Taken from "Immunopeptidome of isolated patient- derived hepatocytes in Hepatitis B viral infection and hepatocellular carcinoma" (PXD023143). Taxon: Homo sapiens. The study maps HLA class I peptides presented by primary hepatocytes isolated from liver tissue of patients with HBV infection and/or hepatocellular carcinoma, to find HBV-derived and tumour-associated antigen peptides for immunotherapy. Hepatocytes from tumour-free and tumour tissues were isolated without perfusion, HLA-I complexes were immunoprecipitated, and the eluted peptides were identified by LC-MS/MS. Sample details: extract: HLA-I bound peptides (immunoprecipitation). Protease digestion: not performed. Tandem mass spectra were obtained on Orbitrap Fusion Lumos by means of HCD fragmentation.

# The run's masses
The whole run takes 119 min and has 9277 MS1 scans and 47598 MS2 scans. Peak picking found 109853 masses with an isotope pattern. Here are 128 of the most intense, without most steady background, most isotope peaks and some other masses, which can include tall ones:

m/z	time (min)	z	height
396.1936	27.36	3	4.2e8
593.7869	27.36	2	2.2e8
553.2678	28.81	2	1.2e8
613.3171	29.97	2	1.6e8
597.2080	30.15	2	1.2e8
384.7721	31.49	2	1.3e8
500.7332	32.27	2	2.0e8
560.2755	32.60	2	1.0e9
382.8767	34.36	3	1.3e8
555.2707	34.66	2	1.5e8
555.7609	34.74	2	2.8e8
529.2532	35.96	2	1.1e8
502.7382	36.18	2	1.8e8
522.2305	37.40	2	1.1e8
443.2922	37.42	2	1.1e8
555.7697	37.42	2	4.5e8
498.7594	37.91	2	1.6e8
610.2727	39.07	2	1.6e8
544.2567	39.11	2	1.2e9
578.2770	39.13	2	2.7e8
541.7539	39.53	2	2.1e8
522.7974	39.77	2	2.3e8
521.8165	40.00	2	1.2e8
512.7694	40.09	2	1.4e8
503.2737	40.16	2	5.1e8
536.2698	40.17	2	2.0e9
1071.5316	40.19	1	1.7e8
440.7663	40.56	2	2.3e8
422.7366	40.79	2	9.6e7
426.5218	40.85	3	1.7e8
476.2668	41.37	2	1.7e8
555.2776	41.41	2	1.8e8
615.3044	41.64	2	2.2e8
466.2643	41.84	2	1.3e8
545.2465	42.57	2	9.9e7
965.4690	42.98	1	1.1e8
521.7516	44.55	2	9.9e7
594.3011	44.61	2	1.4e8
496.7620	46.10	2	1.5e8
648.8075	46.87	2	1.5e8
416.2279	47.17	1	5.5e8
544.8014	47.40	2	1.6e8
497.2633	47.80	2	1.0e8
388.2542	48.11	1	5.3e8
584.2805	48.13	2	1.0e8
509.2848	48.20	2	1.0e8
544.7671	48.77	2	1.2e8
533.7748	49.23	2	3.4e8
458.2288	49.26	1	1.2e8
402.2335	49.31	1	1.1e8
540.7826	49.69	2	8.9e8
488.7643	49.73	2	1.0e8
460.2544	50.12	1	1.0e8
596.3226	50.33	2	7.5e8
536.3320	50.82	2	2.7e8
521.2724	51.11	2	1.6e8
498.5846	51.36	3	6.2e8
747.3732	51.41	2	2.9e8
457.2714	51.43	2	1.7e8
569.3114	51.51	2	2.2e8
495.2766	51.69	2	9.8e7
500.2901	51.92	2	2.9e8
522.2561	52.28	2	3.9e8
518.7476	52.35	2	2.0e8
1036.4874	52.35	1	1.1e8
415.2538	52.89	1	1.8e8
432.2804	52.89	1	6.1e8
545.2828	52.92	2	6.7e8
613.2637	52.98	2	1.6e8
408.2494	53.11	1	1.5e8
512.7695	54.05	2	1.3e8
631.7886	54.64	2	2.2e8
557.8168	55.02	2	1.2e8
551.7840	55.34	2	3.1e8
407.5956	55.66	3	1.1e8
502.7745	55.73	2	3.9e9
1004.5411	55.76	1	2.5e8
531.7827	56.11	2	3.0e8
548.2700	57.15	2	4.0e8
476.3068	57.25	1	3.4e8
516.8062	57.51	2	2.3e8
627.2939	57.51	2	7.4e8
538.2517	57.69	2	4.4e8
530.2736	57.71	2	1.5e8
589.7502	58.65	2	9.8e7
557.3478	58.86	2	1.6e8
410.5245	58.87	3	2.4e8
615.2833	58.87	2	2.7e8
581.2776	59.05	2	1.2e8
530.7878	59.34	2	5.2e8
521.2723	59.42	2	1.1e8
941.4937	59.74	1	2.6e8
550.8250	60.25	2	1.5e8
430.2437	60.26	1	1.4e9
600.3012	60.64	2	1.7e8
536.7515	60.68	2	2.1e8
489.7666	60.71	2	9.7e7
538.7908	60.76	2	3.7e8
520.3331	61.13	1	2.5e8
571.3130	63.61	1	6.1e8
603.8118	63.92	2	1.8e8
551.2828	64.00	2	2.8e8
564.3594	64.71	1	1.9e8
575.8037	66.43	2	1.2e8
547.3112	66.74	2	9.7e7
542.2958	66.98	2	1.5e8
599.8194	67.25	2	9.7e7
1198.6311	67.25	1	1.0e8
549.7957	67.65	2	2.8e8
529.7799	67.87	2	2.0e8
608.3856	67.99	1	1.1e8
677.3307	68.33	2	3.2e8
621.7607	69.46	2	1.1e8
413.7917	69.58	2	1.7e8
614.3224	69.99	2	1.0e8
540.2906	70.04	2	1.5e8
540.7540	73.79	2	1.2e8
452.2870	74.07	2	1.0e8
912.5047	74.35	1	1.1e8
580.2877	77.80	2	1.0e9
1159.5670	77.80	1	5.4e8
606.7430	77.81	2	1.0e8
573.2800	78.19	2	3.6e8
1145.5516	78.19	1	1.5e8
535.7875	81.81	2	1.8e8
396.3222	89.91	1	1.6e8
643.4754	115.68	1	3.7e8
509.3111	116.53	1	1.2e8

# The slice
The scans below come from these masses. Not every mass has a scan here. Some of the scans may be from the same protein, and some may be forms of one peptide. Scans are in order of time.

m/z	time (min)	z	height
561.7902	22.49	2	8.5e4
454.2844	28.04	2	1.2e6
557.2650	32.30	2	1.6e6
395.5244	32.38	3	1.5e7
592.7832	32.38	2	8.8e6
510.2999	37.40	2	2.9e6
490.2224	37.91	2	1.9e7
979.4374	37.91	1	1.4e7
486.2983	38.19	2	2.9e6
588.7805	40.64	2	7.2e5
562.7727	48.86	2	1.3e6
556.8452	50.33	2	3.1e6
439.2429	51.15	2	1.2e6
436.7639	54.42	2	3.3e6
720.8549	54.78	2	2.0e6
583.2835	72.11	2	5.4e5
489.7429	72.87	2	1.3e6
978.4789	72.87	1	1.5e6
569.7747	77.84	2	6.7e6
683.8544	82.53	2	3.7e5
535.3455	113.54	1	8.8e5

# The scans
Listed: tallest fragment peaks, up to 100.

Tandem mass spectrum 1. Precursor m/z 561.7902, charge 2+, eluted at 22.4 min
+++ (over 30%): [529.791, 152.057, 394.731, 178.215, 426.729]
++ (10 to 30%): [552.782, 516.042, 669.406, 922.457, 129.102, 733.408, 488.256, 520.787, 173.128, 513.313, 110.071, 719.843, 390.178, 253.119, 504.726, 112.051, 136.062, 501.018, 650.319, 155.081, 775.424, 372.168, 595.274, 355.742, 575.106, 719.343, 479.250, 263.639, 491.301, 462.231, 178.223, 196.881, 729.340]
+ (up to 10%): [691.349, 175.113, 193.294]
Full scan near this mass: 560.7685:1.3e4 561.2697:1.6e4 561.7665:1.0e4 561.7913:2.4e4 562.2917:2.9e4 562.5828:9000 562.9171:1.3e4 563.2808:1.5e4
Best candidate: SLM(+15.99)TRKHSF
Confidence: fairly confident, 85%
Ion assignments: 110.071 [immonium H], 173.128 [a2], 253.119 [y2], 372.168 [y3-H2O], 390.178 [y3], 426.729 [b7-H2O^2], 479.250 [b8^2], 529.791 [parent-CH4SO^2], 552.782 [parent-H2O^2], 669.406 [b6-CH4SO], 733.408 [b6], 775.424 [y6], 922.457 [y7]

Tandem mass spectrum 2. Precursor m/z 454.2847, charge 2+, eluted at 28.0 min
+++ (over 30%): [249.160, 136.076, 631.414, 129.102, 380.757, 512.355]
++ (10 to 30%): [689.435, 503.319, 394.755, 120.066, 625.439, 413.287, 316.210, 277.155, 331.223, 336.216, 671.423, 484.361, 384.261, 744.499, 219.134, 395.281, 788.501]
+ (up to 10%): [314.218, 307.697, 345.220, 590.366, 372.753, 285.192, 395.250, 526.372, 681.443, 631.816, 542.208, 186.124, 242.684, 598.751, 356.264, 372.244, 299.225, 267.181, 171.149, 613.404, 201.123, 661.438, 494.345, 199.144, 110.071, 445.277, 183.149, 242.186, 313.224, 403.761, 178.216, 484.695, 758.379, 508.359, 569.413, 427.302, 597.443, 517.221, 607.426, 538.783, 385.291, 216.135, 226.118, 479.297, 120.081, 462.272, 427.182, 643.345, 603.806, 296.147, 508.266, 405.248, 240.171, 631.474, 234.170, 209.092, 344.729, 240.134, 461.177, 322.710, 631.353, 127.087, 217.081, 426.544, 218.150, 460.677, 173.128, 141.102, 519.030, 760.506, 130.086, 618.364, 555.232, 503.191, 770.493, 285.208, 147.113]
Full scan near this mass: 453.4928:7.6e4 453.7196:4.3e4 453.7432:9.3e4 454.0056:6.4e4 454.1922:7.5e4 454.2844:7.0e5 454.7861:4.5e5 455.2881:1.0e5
Best candidate: YLKGKVVT
Confidence: confident, 99%
Ion assignments: 120.066 [y1], 136.076 [immonium Y], 171.149 [internal VV-CO], 186.124 [internal KG], 199.144 [internal VV], 201.123 [y2-H2O], 219.134 [y2], 242.186 [internal LK], 249.160 [a2], 277.155 [b2], 285.192 [internal GKV], 307.697 [y6-NH3^2], 314.218 [internal KGK], 316.210 [y6^2], 336.216 [b6-H2O^2], 345.220 [b6^2], 372.753 [y7^2], 384.261 [internal GKVV], 394.755 [b7^2], 405.248 [b3], 413.287 [internal KGKV], 427.302 [internal LKGK], 445.277 [parent-H2O^2], 462.272 [b4], 503.319 [y5], 590.366 [b5], 613.404 [y6-H2O], 631.414 [y6], 661.438 [a6], 671.423 [b6-H2O], 689.435 [b6], 744.499 [y7], 760.506 [a7], 770.493 [b7-H2O], 788.501 [b7]

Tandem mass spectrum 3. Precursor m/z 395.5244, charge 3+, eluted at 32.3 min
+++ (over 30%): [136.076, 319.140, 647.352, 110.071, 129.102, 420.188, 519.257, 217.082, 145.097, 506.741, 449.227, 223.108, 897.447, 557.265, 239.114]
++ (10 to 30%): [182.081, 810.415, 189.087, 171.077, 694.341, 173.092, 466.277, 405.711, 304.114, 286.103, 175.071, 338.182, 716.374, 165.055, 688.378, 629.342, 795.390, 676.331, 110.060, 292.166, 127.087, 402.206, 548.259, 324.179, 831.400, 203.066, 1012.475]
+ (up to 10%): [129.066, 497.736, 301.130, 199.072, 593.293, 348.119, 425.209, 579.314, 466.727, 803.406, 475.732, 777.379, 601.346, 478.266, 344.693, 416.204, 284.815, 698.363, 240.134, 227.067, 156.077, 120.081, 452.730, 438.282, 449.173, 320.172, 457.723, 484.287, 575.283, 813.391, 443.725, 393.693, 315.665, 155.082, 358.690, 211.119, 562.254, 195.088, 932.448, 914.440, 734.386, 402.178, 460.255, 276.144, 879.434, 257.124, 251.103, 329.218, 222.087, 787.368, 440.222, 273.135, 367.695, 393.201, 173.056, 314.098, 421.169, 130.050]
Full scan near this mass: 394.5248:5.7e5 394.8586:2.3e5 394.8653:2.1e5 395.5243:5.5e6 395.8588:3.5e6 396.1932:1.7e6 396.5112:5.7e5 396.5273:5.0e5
Best candidate: ATDSYKVTHY
Confidence: confident, 99%
Ion assignments: 110.071 [immonium H], 136.076 [immonium Y], 145.097 [a2], 155.082 [b2-H2O], 173.092 [b2], 175.071 [internal DS-CO], 182.081 [y1], 189.087 [internal TD-CO], 199.072 [internal TD-H2O], 203.066 [internal DS], 211.119 [internal TH-CO], 217.082 [internal TD], 223.108 [internal SY-CO], 239.114 [internal TH], 251.103 [internal SY], 286.103 [internal TDS-H2O], 292.166 [internal YK], 301.130 [y2-H2O], 304.114 [internal TDS], 315.665 [y5-NH3^2], 319.140 [y2], 320.172 [internal VTH-H2O], 324.179 [y5^2], 329.218 [internal KVT], 338.182 [internal VTH], 402.178 [y3-H2O], 405.711 [y6^2], 420.188 [y3], 440.222 [y7-H2O^2], 449.227 [y7^2], 466.277 [internal KVTH], 478.266 [internal SYKV], 497.736 [y8-H2O^2], 506.741 [y8^2], 519.257 [y4], 548.259 [y9-H2O^2], 557.265 [y9^2], 629.342 [y5-H2O], 647.352 [y5], 810.415 [y6], 879.434 [y7-H2O], 897.447 [y7], 1012.475 [y8]

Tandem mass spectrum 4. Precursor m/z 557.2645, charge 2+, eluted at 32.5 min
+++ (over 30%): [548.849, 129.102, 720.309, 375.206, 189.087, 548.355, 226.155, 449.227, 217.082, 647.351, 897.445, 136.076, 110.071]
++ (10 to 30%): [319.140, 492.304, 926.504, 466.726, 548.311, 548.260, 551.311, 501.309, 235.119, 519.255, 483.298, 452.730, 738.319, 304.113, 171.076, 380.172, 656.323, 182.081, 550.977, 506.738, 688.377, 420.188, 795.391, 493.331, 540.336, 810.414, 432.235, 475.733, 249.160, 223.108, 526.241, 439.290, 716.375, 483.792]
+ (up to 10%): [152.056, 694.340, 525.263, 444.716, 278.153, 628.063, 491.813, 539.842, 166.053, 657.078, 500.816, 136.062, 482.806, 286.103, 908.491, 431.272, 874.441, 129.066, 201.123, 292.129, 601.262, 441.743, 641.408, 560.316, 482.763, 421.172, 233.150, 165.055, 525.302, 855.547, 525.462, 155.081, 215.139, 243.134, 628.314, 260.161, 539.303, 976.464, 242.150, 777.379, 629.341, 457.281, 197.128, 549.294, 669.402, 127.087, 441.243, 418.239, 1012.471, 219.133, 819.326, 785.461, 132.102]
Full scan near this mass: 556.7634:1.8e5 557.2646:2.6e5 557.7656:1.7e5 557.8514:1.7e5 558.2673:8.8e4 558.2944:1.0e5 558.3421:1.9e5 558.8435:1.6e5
Against scan 3, this peptide measures about 71.04 Da lighter. The peaks in common include that scan's y3, y4, y5, y6, y7, y7^2, y8 and y8^2.
Best candidate: TDSYKVTHY
Confidence: confident, 99%
Ion assignments: 110.071 [immonium H], 136.076 [immonium Y], 182.081 [y1], 189.087 [a2], 217.082 [b2], 286.103 [b3-H2O], 304.113 [b3], 319.140 [y2], 420.188 [y3], 449.227 [y7^2], 466.726 [b8^2], 506.738 [y8^2], 519.255 [y4], 548.260 [parent-H2O^2], 629.341 [y5-H2O], 647.351 [y5], 694.340 [b6], 777.379 [b7-H2O], 795.391 [b7], 810.414 [y6], 897.445 [y7], 1012.471 [y8]

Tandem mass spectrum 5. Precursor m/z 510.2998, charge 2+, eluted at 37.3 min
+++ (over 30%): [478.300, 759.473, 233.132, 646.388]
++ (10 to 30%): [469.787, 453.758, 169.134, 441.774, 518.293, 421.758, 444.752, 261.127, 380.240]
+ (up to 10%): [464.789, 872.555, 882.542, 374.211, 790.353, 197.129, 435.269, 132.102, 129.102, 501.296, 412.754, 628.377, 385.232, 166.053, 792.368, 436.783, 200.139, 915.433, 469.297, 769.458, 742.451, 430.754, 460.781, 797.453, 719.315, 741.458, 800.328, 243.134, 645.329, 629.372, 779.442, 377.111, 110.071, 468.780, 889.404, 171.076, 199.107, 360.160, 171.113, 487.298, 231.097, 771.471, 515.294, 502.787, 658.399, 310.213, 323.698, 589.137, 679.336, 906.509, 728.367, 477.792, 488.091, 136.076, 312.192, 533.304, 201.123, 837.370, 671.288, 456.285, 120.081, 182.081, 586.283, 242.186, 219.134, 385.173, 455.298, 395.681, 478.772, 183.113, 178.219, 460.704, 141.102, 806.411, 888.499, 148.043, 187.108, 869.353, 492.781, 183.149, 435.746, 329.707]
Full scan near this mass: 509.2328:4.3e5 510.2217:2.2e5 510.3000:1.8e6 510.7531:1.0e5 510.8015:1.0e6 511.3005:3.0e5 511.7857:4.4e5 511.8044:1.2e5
Best candidate: M(+15.99)ILKRTEL
Confidence: confident, 99%
Ion assignments: 132.102 [y1], 197.129 [b2-CH4SO], 231.097 [internal TE], 233.132 [a2], 242.186 [internal LK], 243.134 [y2-H2O], 261.127 [b2], 310.213 [b3-CH4SO], 323.698 [y5^2], 329.707 [b5^2], 374.211 [b3], 380.240 [y6^2], 435.746 [b7-H2O^2], 436.783 [y7^2], 444.752 [b7^2], 478.300 [parent-CH4SO^2], 501.296 [parent-H2O^2], 515.294 [internal KRTE], 518.293 [y4], 628.377 [y5-H2O], 646.388 [y5], 742.451 [y6-NH3], 759.473 [y6], 872.555 [y7], 888.499 [b7]

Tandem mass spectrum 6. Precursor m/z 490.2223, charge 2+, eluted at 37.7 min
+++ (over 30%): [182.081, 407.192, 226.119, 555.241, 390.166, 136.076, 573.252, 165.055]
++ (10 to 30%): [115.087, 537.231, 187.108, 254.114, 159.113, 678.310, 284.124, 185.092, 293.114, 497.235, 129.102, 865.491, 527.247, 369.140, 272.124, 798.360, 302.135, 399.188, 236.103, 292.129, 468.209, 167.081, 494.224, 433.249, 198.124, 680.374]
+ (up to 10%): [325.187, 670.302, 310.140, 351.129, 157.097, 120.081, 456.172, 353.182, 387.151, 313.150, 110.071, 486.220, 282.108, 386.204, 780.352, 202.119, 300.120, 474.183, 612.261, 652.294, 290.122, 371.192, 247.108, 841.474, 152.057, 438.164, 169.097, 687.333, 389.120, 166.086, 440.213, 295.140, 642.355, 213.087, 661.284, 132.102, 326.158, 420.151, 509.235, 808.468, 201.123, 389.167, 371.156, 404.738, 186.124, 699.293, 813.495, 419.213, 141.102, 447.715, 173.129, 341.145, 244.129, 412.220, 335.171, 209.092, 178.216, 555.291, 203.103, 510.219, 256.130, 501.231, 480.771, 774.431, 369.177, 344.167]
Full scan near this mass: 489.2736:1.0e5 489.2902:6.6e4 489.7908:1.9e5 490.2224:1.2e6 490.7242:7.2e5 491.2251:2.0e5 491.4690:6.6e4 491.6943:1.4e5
Best candidate: VSDPSSPQY
Confidence: confident, 99%
Ion assignments: 136.076 [immonium Y], 157.097 [internal PS-CO], 159.113 [a2], 167.081 [internal PS-H2O], 169.097 [b2-H2O], 182.081 [y1], 185.092 [internal PS], 187.108 [b2], 198.124 [internal PQ-CO], 213.087 [internal DP], 226.119 [internal PQ], 254.114 [internal PSS-H2O], 272.124 [internal PSS], 282.108 [internal SDP-H2O], 284.124 [b3-H2O], 292.129 [y2-H2O], 293.114 [y2-NH3], 295.140 [internal SPQ-H2O], 300.120 [internal SDP], 302.135 [b3], 310.140 [y2], 313.150 [internal SPQ], 369.177 [internal PSSP], 371.192 [a4], 387.151 [internal SDPS], 390.166 [y3-NH3], 399.188 [b4], 407.192 [y3], 468.209 [b5-H2O], 486.220 [b5], 494.224 [y4], 497.235 [internal PSSPQ], 555.241 [b6-H2O], 573.252 [b6], 652.294 [b7-H2O], 661.284 [y6-NH3], 670.302 [b7], 678.310 [y6], 780.352 [b8-H2O], 798.360 [b8]

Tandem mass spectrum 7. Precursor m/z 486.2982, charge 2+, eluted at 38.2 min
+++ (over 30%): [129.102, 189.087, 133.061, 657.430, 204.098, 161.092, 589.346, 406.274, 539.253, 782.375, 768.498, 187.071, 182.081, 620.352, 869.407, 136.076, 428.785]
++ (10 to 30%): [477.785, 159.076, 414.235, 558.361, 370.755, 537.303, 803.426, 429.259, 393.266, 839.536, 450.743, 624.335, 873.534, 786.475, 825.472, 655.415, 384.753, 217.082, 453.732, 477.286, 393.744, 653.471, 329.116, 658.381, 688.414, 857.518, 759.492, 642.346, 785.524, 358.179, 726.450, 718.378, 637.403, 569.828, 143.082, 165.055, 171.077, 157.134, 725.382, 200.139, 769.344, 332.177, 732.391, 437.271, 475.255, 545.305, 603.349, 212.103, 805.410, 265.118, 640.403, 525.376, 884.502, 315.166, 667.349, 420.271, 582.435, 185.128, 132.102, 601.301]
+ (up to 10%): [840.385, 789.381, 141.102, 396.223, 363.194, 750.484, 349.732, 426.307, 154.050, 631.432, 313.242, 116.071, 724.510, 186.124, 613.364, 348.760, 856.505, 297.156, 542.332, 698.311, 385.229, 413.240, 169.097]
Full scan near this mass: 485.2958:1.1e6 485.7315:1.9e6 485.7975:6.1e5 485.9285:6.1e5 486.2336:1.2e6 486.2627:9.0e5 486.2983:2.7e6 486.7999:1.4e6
Best candidate: DAKVKLIAN
Confidence: confident, 99%
Ion assignments: 133.061 [y1], 159.076 [a2], 187.071 [b2], 204.098 [y2], 297.156 [b3-H2O], 315.166 [b3], 384.753 [b7^2], 393.266 [y7^2], 396.223 [b4-H2O], 413.240 [y4-NH3], 414.235 [b4], 420.271 [b8^2], 426.307 [internal KLIA], 428.785 [y8^2], 477.785 [parent-NH3^2], 542.332 [b5], 558.361 [y5], 637.403 [b6-H2O], 640.403 [y6-NH3], 655.415 [b6], 657.430 [y6], 750.484 [b7-H2O], 768.498 [b7], 785.524 [y7], 839.536 [b8]
Apparently also in the isolation window: TSDKPLM(+15.99)Y [z=2] - 182.081 [y1], 189.087 [b2], 329.116 [y2], 539.253 [y4], 642.346 [b6], 667.349 [y5], 782.375 [y6], 789.381 [b7], 869.407 [y7]

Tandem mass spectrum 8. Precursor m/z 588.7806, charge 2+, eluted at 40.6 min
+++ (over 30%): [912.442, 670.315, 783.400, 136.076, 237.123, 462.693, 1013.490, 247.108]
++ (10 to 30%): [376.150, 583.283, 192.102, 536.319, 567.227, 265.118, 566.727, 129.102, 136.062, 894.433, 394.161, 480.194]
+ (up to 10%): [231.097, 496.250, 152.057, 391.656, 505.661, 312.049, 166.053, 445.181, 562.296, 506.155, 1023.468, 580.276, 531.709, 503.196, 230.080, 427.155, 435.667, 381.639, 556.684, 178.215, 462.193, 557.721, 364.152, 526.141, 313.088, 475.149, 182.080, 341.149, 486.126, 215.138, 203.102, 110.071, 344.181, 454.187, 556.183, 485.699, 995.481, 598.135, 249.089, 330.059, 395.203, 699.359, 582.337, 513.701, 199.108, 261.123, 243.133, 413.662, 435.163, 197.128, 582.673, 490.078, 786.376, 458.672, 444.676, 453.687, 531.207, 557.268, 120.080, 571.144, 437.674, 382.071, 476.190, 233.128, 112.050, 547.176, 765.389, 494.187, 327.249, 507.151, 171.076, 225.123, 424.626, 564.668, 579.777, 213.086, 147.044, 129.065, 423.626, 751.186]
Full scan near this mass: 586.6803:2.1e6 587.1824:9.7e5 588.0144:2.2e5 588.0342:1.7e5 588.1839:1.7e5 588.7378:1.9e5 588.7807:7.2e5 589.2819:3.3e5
Best candidate: YTELSSTRGY
Confidence: confident, 99%
Ion assignments: 136.076 [immonium Y], 182.080 [y1], 203.102 [internal TE-CO], 213.086 [internal TE-H2O], 215.138 [internal EL-CO], 225.123 [internal EL-H2O], 231.097 [internal TE], 237.123 [a2], 243.133 [internal EL], 247.108 [b2-H2O], 265.118 [b2], 344.181 [internal TEL], 376.150 [b3-H2O], 394.161 [b3], 395.203 [y3], 496.250 [y4], 579.777 [parent-H2O^2], 583.283 [y5], 670.315 [y6], 765.389 [y7-H2O], 783.400 [y7], 894.433 [y8-H2O], 912.442 [y8], 995.481 [b9], 1013.490 [y9]

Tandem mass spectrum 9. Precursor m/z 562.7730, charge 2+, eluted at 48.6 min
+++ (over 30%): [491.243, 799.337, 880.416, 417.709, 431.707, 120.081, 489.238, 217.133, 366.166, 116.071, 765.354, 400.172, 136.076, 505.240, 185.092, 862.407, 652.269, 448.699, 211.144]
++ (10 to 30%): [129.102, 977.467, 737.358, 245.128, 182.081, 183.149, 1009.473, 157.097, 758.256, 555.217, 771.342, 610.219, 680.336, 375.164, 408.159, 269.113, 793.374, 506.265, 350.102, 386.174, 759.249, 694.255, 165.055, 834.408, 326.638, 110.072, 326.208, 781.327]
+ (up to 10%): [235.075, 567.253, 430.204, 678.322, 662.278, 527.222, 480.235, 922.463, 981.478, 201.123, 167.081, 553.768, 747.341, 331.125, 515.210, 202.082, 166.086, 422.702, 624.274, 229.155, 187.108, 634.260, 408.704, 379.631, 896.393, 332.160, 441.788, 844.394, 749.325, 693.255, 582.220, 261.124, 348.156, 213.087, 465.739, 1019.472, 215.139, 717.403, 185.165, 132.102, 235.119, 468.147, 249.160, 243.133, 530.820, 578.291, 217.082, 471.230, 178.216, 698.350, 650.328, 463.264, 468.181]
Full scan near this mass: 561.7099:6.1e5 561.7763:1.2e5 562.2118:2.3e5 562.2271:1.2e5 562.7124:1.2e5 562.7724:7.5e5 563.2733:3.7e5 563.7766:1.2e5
Best candidate: FPSSQDHPLP
Confidence: confident, 99%
Ion assignments: 110.072 [immonium H], 116.071 [y1], 120.081 [immonium F], 157.097 [internal PS-CO], 167.081 [internal PS-H2O], 185.092 [internal PS], 211.144 [y2-H2O], 217.133 [a2], 229.155 [y2], 235.119 [internal HP], 245.128 [b2], 326.208 [y3], 331.125 [internal SQD], 332.160 [b3], 400.172 [b7^2], 431.707 [y8-H2O^2], 448.699 [b8^2], 463.264 [y4], 468.181 [internal SQDH], 480.235 [y9-H2O^2], 489.238 [y9^2], 505.240 [b9^2], 515.210 [internal PSSQD], 553.768 [parent-H2O^2], 578.291 [y5], 652.269 [internal PSSQDH], 662.278 [b6], 771.342 [a7], 781.327 [b7-H2O], 799.337 [b7], 862.407 [y8-H2O], 880.416 [y8], 896.393 [b8], 977.467 [y9], 981.478 [a9], 1009.473 [b9]

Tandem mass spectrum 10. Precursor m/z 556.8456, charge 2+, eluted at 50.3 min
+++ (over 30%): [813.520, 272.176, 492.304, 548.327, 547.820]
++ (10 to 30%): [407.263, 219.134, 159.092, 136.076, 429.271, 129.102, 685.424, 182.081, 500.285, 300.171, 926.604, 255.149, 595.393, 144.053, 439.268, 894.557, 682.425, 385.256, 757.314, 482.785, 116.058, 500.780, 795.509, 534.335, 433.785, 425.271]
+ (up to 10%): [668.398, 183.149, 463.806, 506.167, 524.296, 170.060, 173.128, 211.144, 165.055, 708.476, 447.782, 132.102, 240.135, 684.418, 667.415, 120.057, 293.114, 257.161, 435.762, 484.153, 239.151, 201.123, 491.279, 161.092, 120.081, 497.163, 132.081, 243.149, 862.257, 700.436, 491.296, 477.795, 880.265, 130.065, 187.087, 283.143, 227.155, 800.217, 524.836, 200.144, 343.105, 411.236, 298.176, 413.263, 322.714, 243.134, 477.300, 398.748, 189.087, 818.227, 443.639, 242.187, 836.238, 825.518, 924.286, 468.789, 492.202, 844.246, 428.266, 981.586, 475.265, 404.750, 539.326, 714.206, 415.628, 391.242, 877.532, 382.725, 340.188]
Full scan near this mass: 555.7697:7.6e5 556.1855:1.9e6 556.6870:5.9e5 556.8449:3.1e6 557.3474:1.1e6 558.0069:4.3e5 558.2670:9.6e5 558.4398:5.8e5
Best candidate: WIKQKPISI
Confidence: confident, 99%
Ion assignments: 132.102 [y1], 159.092 [immonium W], 183.149 [internal PI-CO], 201.123 [y2-H2O], 211.144 [internal PI], 219.134 [y2], 242.187 [internal IK], 257.161 [internal KQ], 272.176 [a2], 298.176 [internal PIS], 300.171 [b2], 382.725 [b6-NH3^2], 385.256 [internal KQK], 391.242 [b6^2], 398.748 [y7-NH3^2], 407.263 [y7^2], 411.236 [b3-NH3], 428.266 [b3], 429.271 [y4], 439.268 [b7-NH3^2], 447.782 [b7^2], 463.806 [y8^2], 482.785 [b8-NH3^2], 491.296 [b8^2], 548.327 [parent-NH3^2], 667.415 [y6-H2O], 668.398 [y6-NH3], 684.418 [b5], 685.424 [y6], 795.509 [y7-H2O], 813.520 [y7], 877.532 [b7-NH3], 894.557 [b7], 926.604 [y8], 981.586 [b8]

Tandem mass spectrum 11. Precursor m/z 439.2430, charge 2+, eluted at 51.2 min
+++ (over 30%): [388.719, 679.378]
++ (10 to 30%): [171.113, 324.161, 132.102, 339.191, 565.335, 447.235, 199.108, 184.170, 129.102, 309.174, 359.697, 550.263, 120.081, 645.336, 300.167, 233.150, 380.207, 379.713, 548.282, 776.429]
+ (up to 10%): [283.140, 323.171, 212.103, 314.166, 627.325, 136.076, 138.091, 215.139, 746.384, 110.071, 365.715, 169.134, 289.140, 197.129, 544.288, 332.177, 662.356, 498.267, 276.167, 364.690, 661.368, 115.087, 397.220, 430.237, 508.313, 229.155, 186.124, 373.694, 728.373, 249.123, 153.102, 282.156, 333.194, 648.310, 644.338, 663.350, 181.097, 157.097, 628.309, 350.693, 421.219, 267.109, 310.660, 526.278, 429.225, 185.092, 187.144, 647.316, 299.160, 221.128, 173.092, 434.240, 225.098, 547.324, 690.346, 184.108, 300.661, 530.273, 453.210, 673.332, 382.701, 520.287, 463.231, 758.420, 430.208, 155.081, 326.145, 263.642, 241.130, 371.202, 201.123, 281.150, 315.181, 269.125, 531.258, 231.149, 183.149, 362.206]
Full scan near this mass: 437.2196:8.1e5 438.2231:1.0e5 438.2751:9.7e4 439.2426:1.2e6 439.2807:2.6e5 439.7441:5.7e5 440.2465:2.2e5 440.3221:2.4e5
Best candidate: TPNGKFTL
Confidence: confident, 99%
Ion assignments: 120.081 [immonium F], 132.102 [y1], 171.113 [a2], 181.097 [b2-H2O], 184.108 [internal PN-CO], 186.124 [internal GK], 199.108 [b2], 212.103 [internal PN], 215.139 [y2-H2O], 221.128 [internal FT-CO], 233.150 [y2], 249.123 [internal FT], 269.125 [internal PNG], 300.167 [internal NGK], 314.166 [b6-H2O^2], 323.171 [b6^2], 333.194 [internal GKF], 362.206 [y3-H2O], 364.690 [b7-H2O^2], 373.694 [b7^2], 379.713 [y7-H2O^2], 380.207 [y7-NH3^2], 388.719 [y7^2], 397.220 [internal PNGK], 430.237 [parent-H2O^2], 434.240 [internal GKFT], 447.235 [internal NGKF], 498.267 [b5], 508.313 [y4], 544.288 [internal PNGKF], 547.324 [y5-H2O], 565.335 [y5], 627.325 [b6-H2O], 628.309 [b6-NH3], 645.336 [b6], 661.368 [y6-H2O], 662.356 [y6-NH3], 679.378 [y6], 728.373 [b7-H2O], 746.384 [b7], 758.420 [y7-H2O], 776.429 [y7]

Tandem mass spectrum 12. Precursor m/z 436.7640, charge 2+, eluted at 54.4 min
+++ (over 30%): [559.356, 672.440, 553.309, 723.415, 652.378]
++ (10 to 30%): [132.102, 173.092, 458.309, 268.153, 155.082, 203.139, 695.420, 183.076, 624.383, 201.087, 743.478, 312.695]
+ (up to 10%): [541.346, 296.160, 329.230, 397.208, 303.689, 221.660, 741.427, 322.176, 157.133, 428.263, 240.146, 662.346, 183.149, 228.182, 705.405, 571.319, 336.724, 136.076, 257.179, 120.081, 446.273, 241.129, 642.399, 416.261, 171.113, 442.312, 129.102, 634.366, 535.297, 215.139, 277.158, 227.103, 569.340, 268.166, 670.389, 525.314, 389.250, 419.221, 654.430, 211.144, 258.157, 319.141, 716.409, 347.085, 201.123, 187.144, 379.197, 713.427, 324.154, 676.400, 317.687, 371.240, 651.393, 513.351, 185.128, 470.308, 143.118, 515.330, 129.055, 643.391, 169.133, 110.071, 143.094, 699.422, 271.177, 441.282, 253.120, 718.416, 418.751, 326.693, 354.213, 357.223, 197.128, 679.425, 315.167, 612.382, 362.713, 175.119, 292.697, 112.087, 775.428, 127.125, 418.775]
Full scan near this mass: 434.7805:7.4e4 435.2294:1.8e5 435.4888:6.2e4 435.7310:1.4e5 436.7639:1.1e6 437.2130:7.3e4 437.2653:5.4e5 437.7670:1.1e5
Best candidate: EALTRVAL
Confidence: confident, 99%
Ion assignments: 112.087 [immonium R-NH3], 132.102 [y1], 143.118 [internal VA-CO], 171.113 [internal VA], 173.092 [a2], 183.076 [b2-H2O], 185.128 [y2-H2O], 187.144 [internal LT-CO], 197.128 [internal LT-H2O], 201.087 [b2], 203.139 [y2], 215.139 [internal LT], 240.146 [internal TR-H2O], 258.157 [internal TR], 271.177 [y5-H2O^2], 277.158 [b5-H2O^2], 296.160 [b3-H2O], 326.693 [b6-H2O^2], 336.724 [y6^2], 357.223 [internal TRV], 371.240 [internal LTR], 397.208 [b4-H2O], 428.263 [internal TRVA], 441.282 [y4-NH3], 458.309 [y4], 470.308 [internal LTRV], 541.346 [y5-H2O], 553.309 [b5-H2O], 559.356 [y5], 571.319 [b5], 652.378 [b6-H2O], 654.430 [y6-H2O], 670.389 [b6], 672.440 [y6], 713.427 [a7], 723.415 [b7-H2O], 741.427 [b7], 743.478 [y7]

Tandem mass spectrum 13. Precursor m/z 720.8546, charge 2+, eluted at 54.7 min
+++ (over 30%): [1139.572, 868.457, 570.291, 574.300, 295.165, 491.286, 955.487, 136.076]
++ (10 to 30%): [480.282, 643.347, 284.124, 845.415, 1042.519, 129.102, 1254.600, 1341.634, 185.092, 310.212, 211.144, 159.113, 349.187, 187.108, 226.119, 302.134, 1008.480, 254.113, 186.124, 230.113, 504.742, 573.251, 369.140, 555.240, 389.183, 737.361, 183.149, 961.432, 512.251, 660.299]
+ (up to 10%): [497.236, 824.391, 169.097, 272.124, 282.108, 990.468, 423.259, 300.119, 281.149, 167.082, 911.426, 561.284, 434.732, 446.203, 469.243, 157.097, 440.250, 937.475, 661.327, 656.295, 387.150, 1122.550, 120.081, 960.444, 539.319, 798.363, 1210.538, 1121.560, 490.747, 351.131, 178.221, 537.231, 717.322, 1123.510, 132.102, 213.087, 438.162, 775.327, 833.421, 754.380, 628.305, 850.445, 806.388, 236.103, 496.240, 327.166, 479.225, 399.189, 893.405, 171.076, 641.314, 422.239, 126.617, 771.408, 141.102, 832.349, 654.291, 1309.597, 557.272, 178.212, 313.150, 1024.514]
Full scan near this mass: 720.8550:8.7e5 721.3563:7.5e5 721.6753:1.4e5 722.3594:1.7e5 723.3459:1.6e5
Compared with scan 6, the neutral mass is about 461.26 Da heavier. The peaks in common include scan 6's b2, b3, b4, b6 and b8. Moved by the same mass: that scan's y1 to 643.347 (y5 here), y2 to 771.408 (y6 here), y3 to 868.457 (y7 here), y4 to 955.487 (y8 here), y6 to 1139.572 (y10 here).
Best candidate: VSDPSSPQYGKYL
Confidence: confident, 99%
Ion assignments: 132.102 [y1], 136.076 [immonium Y], 157.097 [internal PS-CO], 159.113 [a2], 167.082 [internal PS-H2O], 169.097 [b2-H2O], 185.092 [internal PS], 186.124 [internal GK], 187.108 [b2], 213.087 [internal DP], 226.119 [internal PQ], 254.113 [internal PSS-H2O], 272.124 [internal PSS], 282.108 [internal SDP-H2O], 284.124 [b3-H2O], 295.165 [y2], 300.119 [internal SDP], 302.134 [b3], 313.150 [internal SPQ], 349.187 [internal YGK], 387.150 [internal SDPS], 389.183 [internal PQY], 399.189 [b4], 423.259 [y3], 434.732 [y7^2], 446.203 [internal PQYG], 469.243 [y8-H2O^2], 480.282 [y4], 497.236 [internal PSSPQ], 512.251 [internal YGKY], 555.240 [b6-H2O], 561.284 [y10-H2O^2], 570.291 [y10^2], 573.251 [b6], 574.300 [internal PQYGK], 643.347 [y5], 660.299 [internal PSSPQY], 737.361 [internal PQYGKY], 754.380 [y6-NH3], 771.408 [y6], 798.363 [b8], 868.457 [y7], 937.475 [y8-H2O], 955.487 [y8], 961.432 [b9], 1024.514 [y9-H2O], 1042.519 [y9], 1121.560 [y10-H2O], 1122.550 [y10-NH3], 1139.572 [y10], 1254.600 [y11], 1309.597 [b12], 1341.634 [y12]

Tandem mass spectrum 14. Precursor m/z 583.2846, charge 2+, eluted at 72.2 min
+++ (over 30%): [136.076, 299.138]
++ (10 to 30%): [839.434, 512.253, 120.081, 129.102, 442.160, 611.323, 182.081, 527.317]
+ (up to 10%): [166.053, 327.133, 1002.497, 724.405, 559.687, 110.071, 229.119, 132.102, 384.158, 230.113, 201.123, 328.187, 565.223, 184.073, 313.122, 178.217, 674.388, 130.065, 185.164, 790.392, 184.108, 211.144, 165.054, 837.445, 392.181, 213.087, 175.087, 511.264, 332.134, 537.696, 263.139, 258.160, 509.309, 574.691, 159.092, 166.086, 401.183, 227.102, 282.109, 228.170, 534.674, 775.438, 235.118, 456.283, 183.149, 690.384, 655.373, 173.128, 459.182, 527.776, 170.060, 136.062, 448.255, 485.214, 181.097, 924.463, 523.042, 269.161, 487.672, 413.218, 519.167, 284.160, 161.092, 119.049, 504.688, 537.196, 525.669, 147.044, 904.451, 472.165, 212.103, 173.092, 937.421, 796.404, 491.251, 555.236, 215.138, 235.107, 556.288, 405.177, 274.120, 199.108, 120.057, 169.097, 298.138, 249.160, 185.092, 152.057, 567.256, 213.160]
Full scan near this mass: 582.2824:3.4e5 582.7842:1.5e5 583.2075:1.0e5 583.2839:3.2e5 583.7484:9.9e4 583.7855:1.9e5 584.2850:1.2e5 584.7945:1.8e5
Best candidate: YYDLVKAFM(+15.99)
Confidence: confident, 99%
Ion assignments: 120.081 [immonium F], 136.076 [immonium Y], 166.053 [y1], 185.164 [internal LV-CO], 201.123 [internal DL-CO], 213.160 [internal LV], 228.170 [internal VK], 229.119 [internal DL], 299.138 [a2], 313.122 [y2], 327.133 [b2], 328.187 [internal DLV], 384.158 [y3], 392.181 [internal YDL], 442.160 [b3], 448.255 [y4-CH4SO], 456.283 [internal DLVK], 491.251 [internal YDLV], 512.253 [y4], 611.323 [y5], 724.405 [y6], 775.438 [y7-CH4SO], 839.434 [y7], 1002.497 [y8]

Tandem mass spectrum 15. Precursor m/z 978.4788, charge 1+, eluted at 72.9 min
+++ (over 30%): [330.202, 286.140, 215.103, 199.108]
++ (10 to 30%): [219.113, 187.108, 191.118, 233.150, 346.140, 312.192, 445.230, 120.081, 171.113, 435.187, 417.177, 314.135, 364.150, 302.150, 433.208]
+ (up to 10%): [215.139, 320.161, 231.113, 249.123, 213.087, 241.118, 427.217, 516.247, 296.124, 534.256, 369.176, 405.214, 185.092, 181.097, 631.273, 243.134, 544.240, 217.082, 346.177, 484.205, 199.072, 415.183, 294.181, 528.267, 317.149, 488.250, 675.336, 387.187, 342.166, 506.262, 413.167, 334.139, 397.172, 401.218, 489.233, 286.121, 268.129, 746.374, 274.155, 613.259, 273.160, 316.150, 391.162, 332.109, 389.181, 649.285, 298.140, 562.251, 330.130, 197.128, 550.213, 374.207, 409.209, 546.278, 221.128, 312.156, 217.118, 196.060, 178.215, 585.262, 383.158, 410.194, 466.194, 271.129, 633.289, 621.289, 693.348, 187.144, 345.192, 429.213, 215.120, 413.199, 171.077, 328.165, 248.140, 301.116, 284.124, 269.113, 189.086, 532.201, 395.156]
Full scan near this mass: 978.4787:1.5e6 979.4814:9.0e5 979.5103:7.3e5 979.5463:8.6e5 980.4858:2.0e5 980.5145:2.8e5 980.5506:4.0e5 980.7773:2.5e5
Best candidate: DVAFTDPTL
Confidence: confident, 99%
Ion assignments: 120.081 [immonium F], 171.113 [internal VA], 181.097 [internal PT-H2O], 185.092 [internal DP-CO], 187.108 [a2], 189.086 [internal TD-CO], 191.118 [internal AF-CO], 199.072 [internal TD-H2O], 199.108 [internal PT], 213.087 [internal DP], 215.103 [b2], 215.139 [y2-H2O], 217.082 [internal TD], 219.113 [internal AF], 221.128 [internal FT-CO], 231.113 [internal FT-H2O], 233.150 [y2], 249.123 [internal FT], 286.140 [b3], 296.124 [internal TDP-H2O], 302.150 [internal AFT-H2O], 312.192 [y3-H2O], 314.135 [internal TDP], 320.161 [internal AFT], 330.202 [y3], 346.140 [internal FTD-H2O], 364.150 [internal FTD], 405.214 [a4], 415.183 [internal TDPT], 427.217 [y4-H2O], 433.208 [b4], 435.187 [internal AFTD], 445.230 [y4], 506.262 [a5], 516.247 [b5-H2O], 528.267 [y5-H2O], 534.256 [b5], 546.278 [y5], 621.289 [a6], 631.273 [b6-H2O], 649.285 [b6], 675.336 [y6-H2O], 693.348 [y6], 746.374 [y7-H2O]

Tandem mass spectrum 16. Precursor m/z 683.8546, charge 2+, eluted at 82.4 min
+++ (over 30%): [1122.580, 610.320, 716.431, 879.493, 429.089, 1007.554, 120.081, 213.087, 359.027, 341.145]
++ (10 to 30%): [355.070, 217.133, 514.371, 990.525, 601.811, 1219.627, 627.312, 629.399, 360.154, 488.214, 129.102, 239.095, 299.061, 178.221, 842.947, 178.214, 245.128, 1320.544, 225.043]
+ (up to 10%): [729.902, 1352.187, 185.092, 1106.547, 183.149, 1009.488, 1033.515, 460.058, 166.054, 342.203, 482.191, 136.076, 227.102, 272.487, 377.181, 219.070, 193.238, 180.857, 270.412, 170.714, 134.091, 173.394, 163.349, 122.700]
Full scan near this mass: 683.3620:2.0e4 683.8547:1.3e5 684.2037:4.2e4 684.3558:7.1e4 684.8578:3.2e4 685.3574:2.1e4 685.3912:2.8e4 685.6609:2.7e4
Best candidate: FPDQYSDILRL
Confidence: confident, 99%
Ion assignments: 120.081 [immonium F], 136.076 [immonium Y], 185.092 [internal PD-CO], 213.087 [internal PD], 217.133 [a2], 245.128 [b2], 341.145 [internal PDQ], 342.203 [internal DIL], 360.154 [b3], 488.214 [b4], 514.371 [y4], 601.811 [y10-NH3^2], 610.320 [y10^2], 629.399 [y5], 716.431 [y6], 879.493 [y7], 990.525 [y8-NH3], 1007.554 [y8], 1122.580 [y9], 1219.627 [y10]

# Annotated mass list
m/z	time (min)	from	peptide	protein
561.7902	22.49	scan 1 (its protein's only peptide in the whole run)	SLM(+15.99)TRKHSF	KLHL11 (rests on one peptide)
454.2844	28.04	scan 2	YLKGKVVT	NAMPT
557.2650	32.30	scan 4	TDSYKVTHY	NAMPT
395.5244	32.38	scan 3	ATDSYKVTHY	NAMPT
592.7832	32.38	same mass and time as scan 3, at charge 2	ATDSYKVTHY	NAMPT
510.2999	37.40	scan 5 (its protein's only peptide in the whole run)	M(+15.99)ILKRTEL	CYTIP (rests on one peptide)
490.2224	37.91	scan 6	VSDPSSPQY	TPP1
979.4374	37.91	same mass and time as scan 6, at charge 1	VSDPSSPQY	TPP1
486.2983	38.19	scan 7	DAKVKLIAN	HABP2
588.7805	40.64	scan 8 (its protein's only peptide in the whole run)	YTELSSTRGY	CRP (rests on one peptide)
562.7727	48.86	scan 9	FPSSQDHPLP	CRHBP
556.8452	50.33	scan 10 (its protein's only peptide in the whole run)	WIKQKPISI	MAPKAP1 (rests on one peptide)
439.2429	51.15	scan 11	TPNGKFTL	CRHBP
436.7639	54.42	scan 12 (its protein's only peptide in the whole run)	EALTRVAL	PHLDB3 (rests on one peptide)
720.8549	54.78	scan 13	VSDPSSPQYGKYL	TPP1
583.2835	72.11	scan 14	YYDLVKAFM(+15.99)	SOS1
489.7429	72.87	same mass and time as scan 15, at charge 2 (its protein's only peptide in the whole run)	DVAFTDPTL	INPP1 (rests on one peptide)
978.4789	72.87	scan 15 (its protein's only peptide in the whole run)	DVAFTDPTL	INPP1 (rests on one peptide)
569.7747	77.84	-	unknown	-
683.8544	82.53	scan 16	FPDQYSDILRL	EPG5
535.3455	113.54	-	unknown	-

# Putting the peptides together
- Scans 2, 3 and 4: 3 peptides of Nicotinamide phosphoribosyltransferase (NAMPT, P43490). These scans cover residues 14-23 and 69-76 of its 491 residues.
- Scans 6 and 13: 2 peptides of Tripeptidyl-peptidase 1 (TPP1, O14773). These scans cover residues 68-80 of its 563 residues.
- Scans 9 and 11: 2 peptides of Corticotropin-releasing factor-binding protein (CRHBP, P24387). These scans cover residues 123-132 and 189-196 of its 322 residues.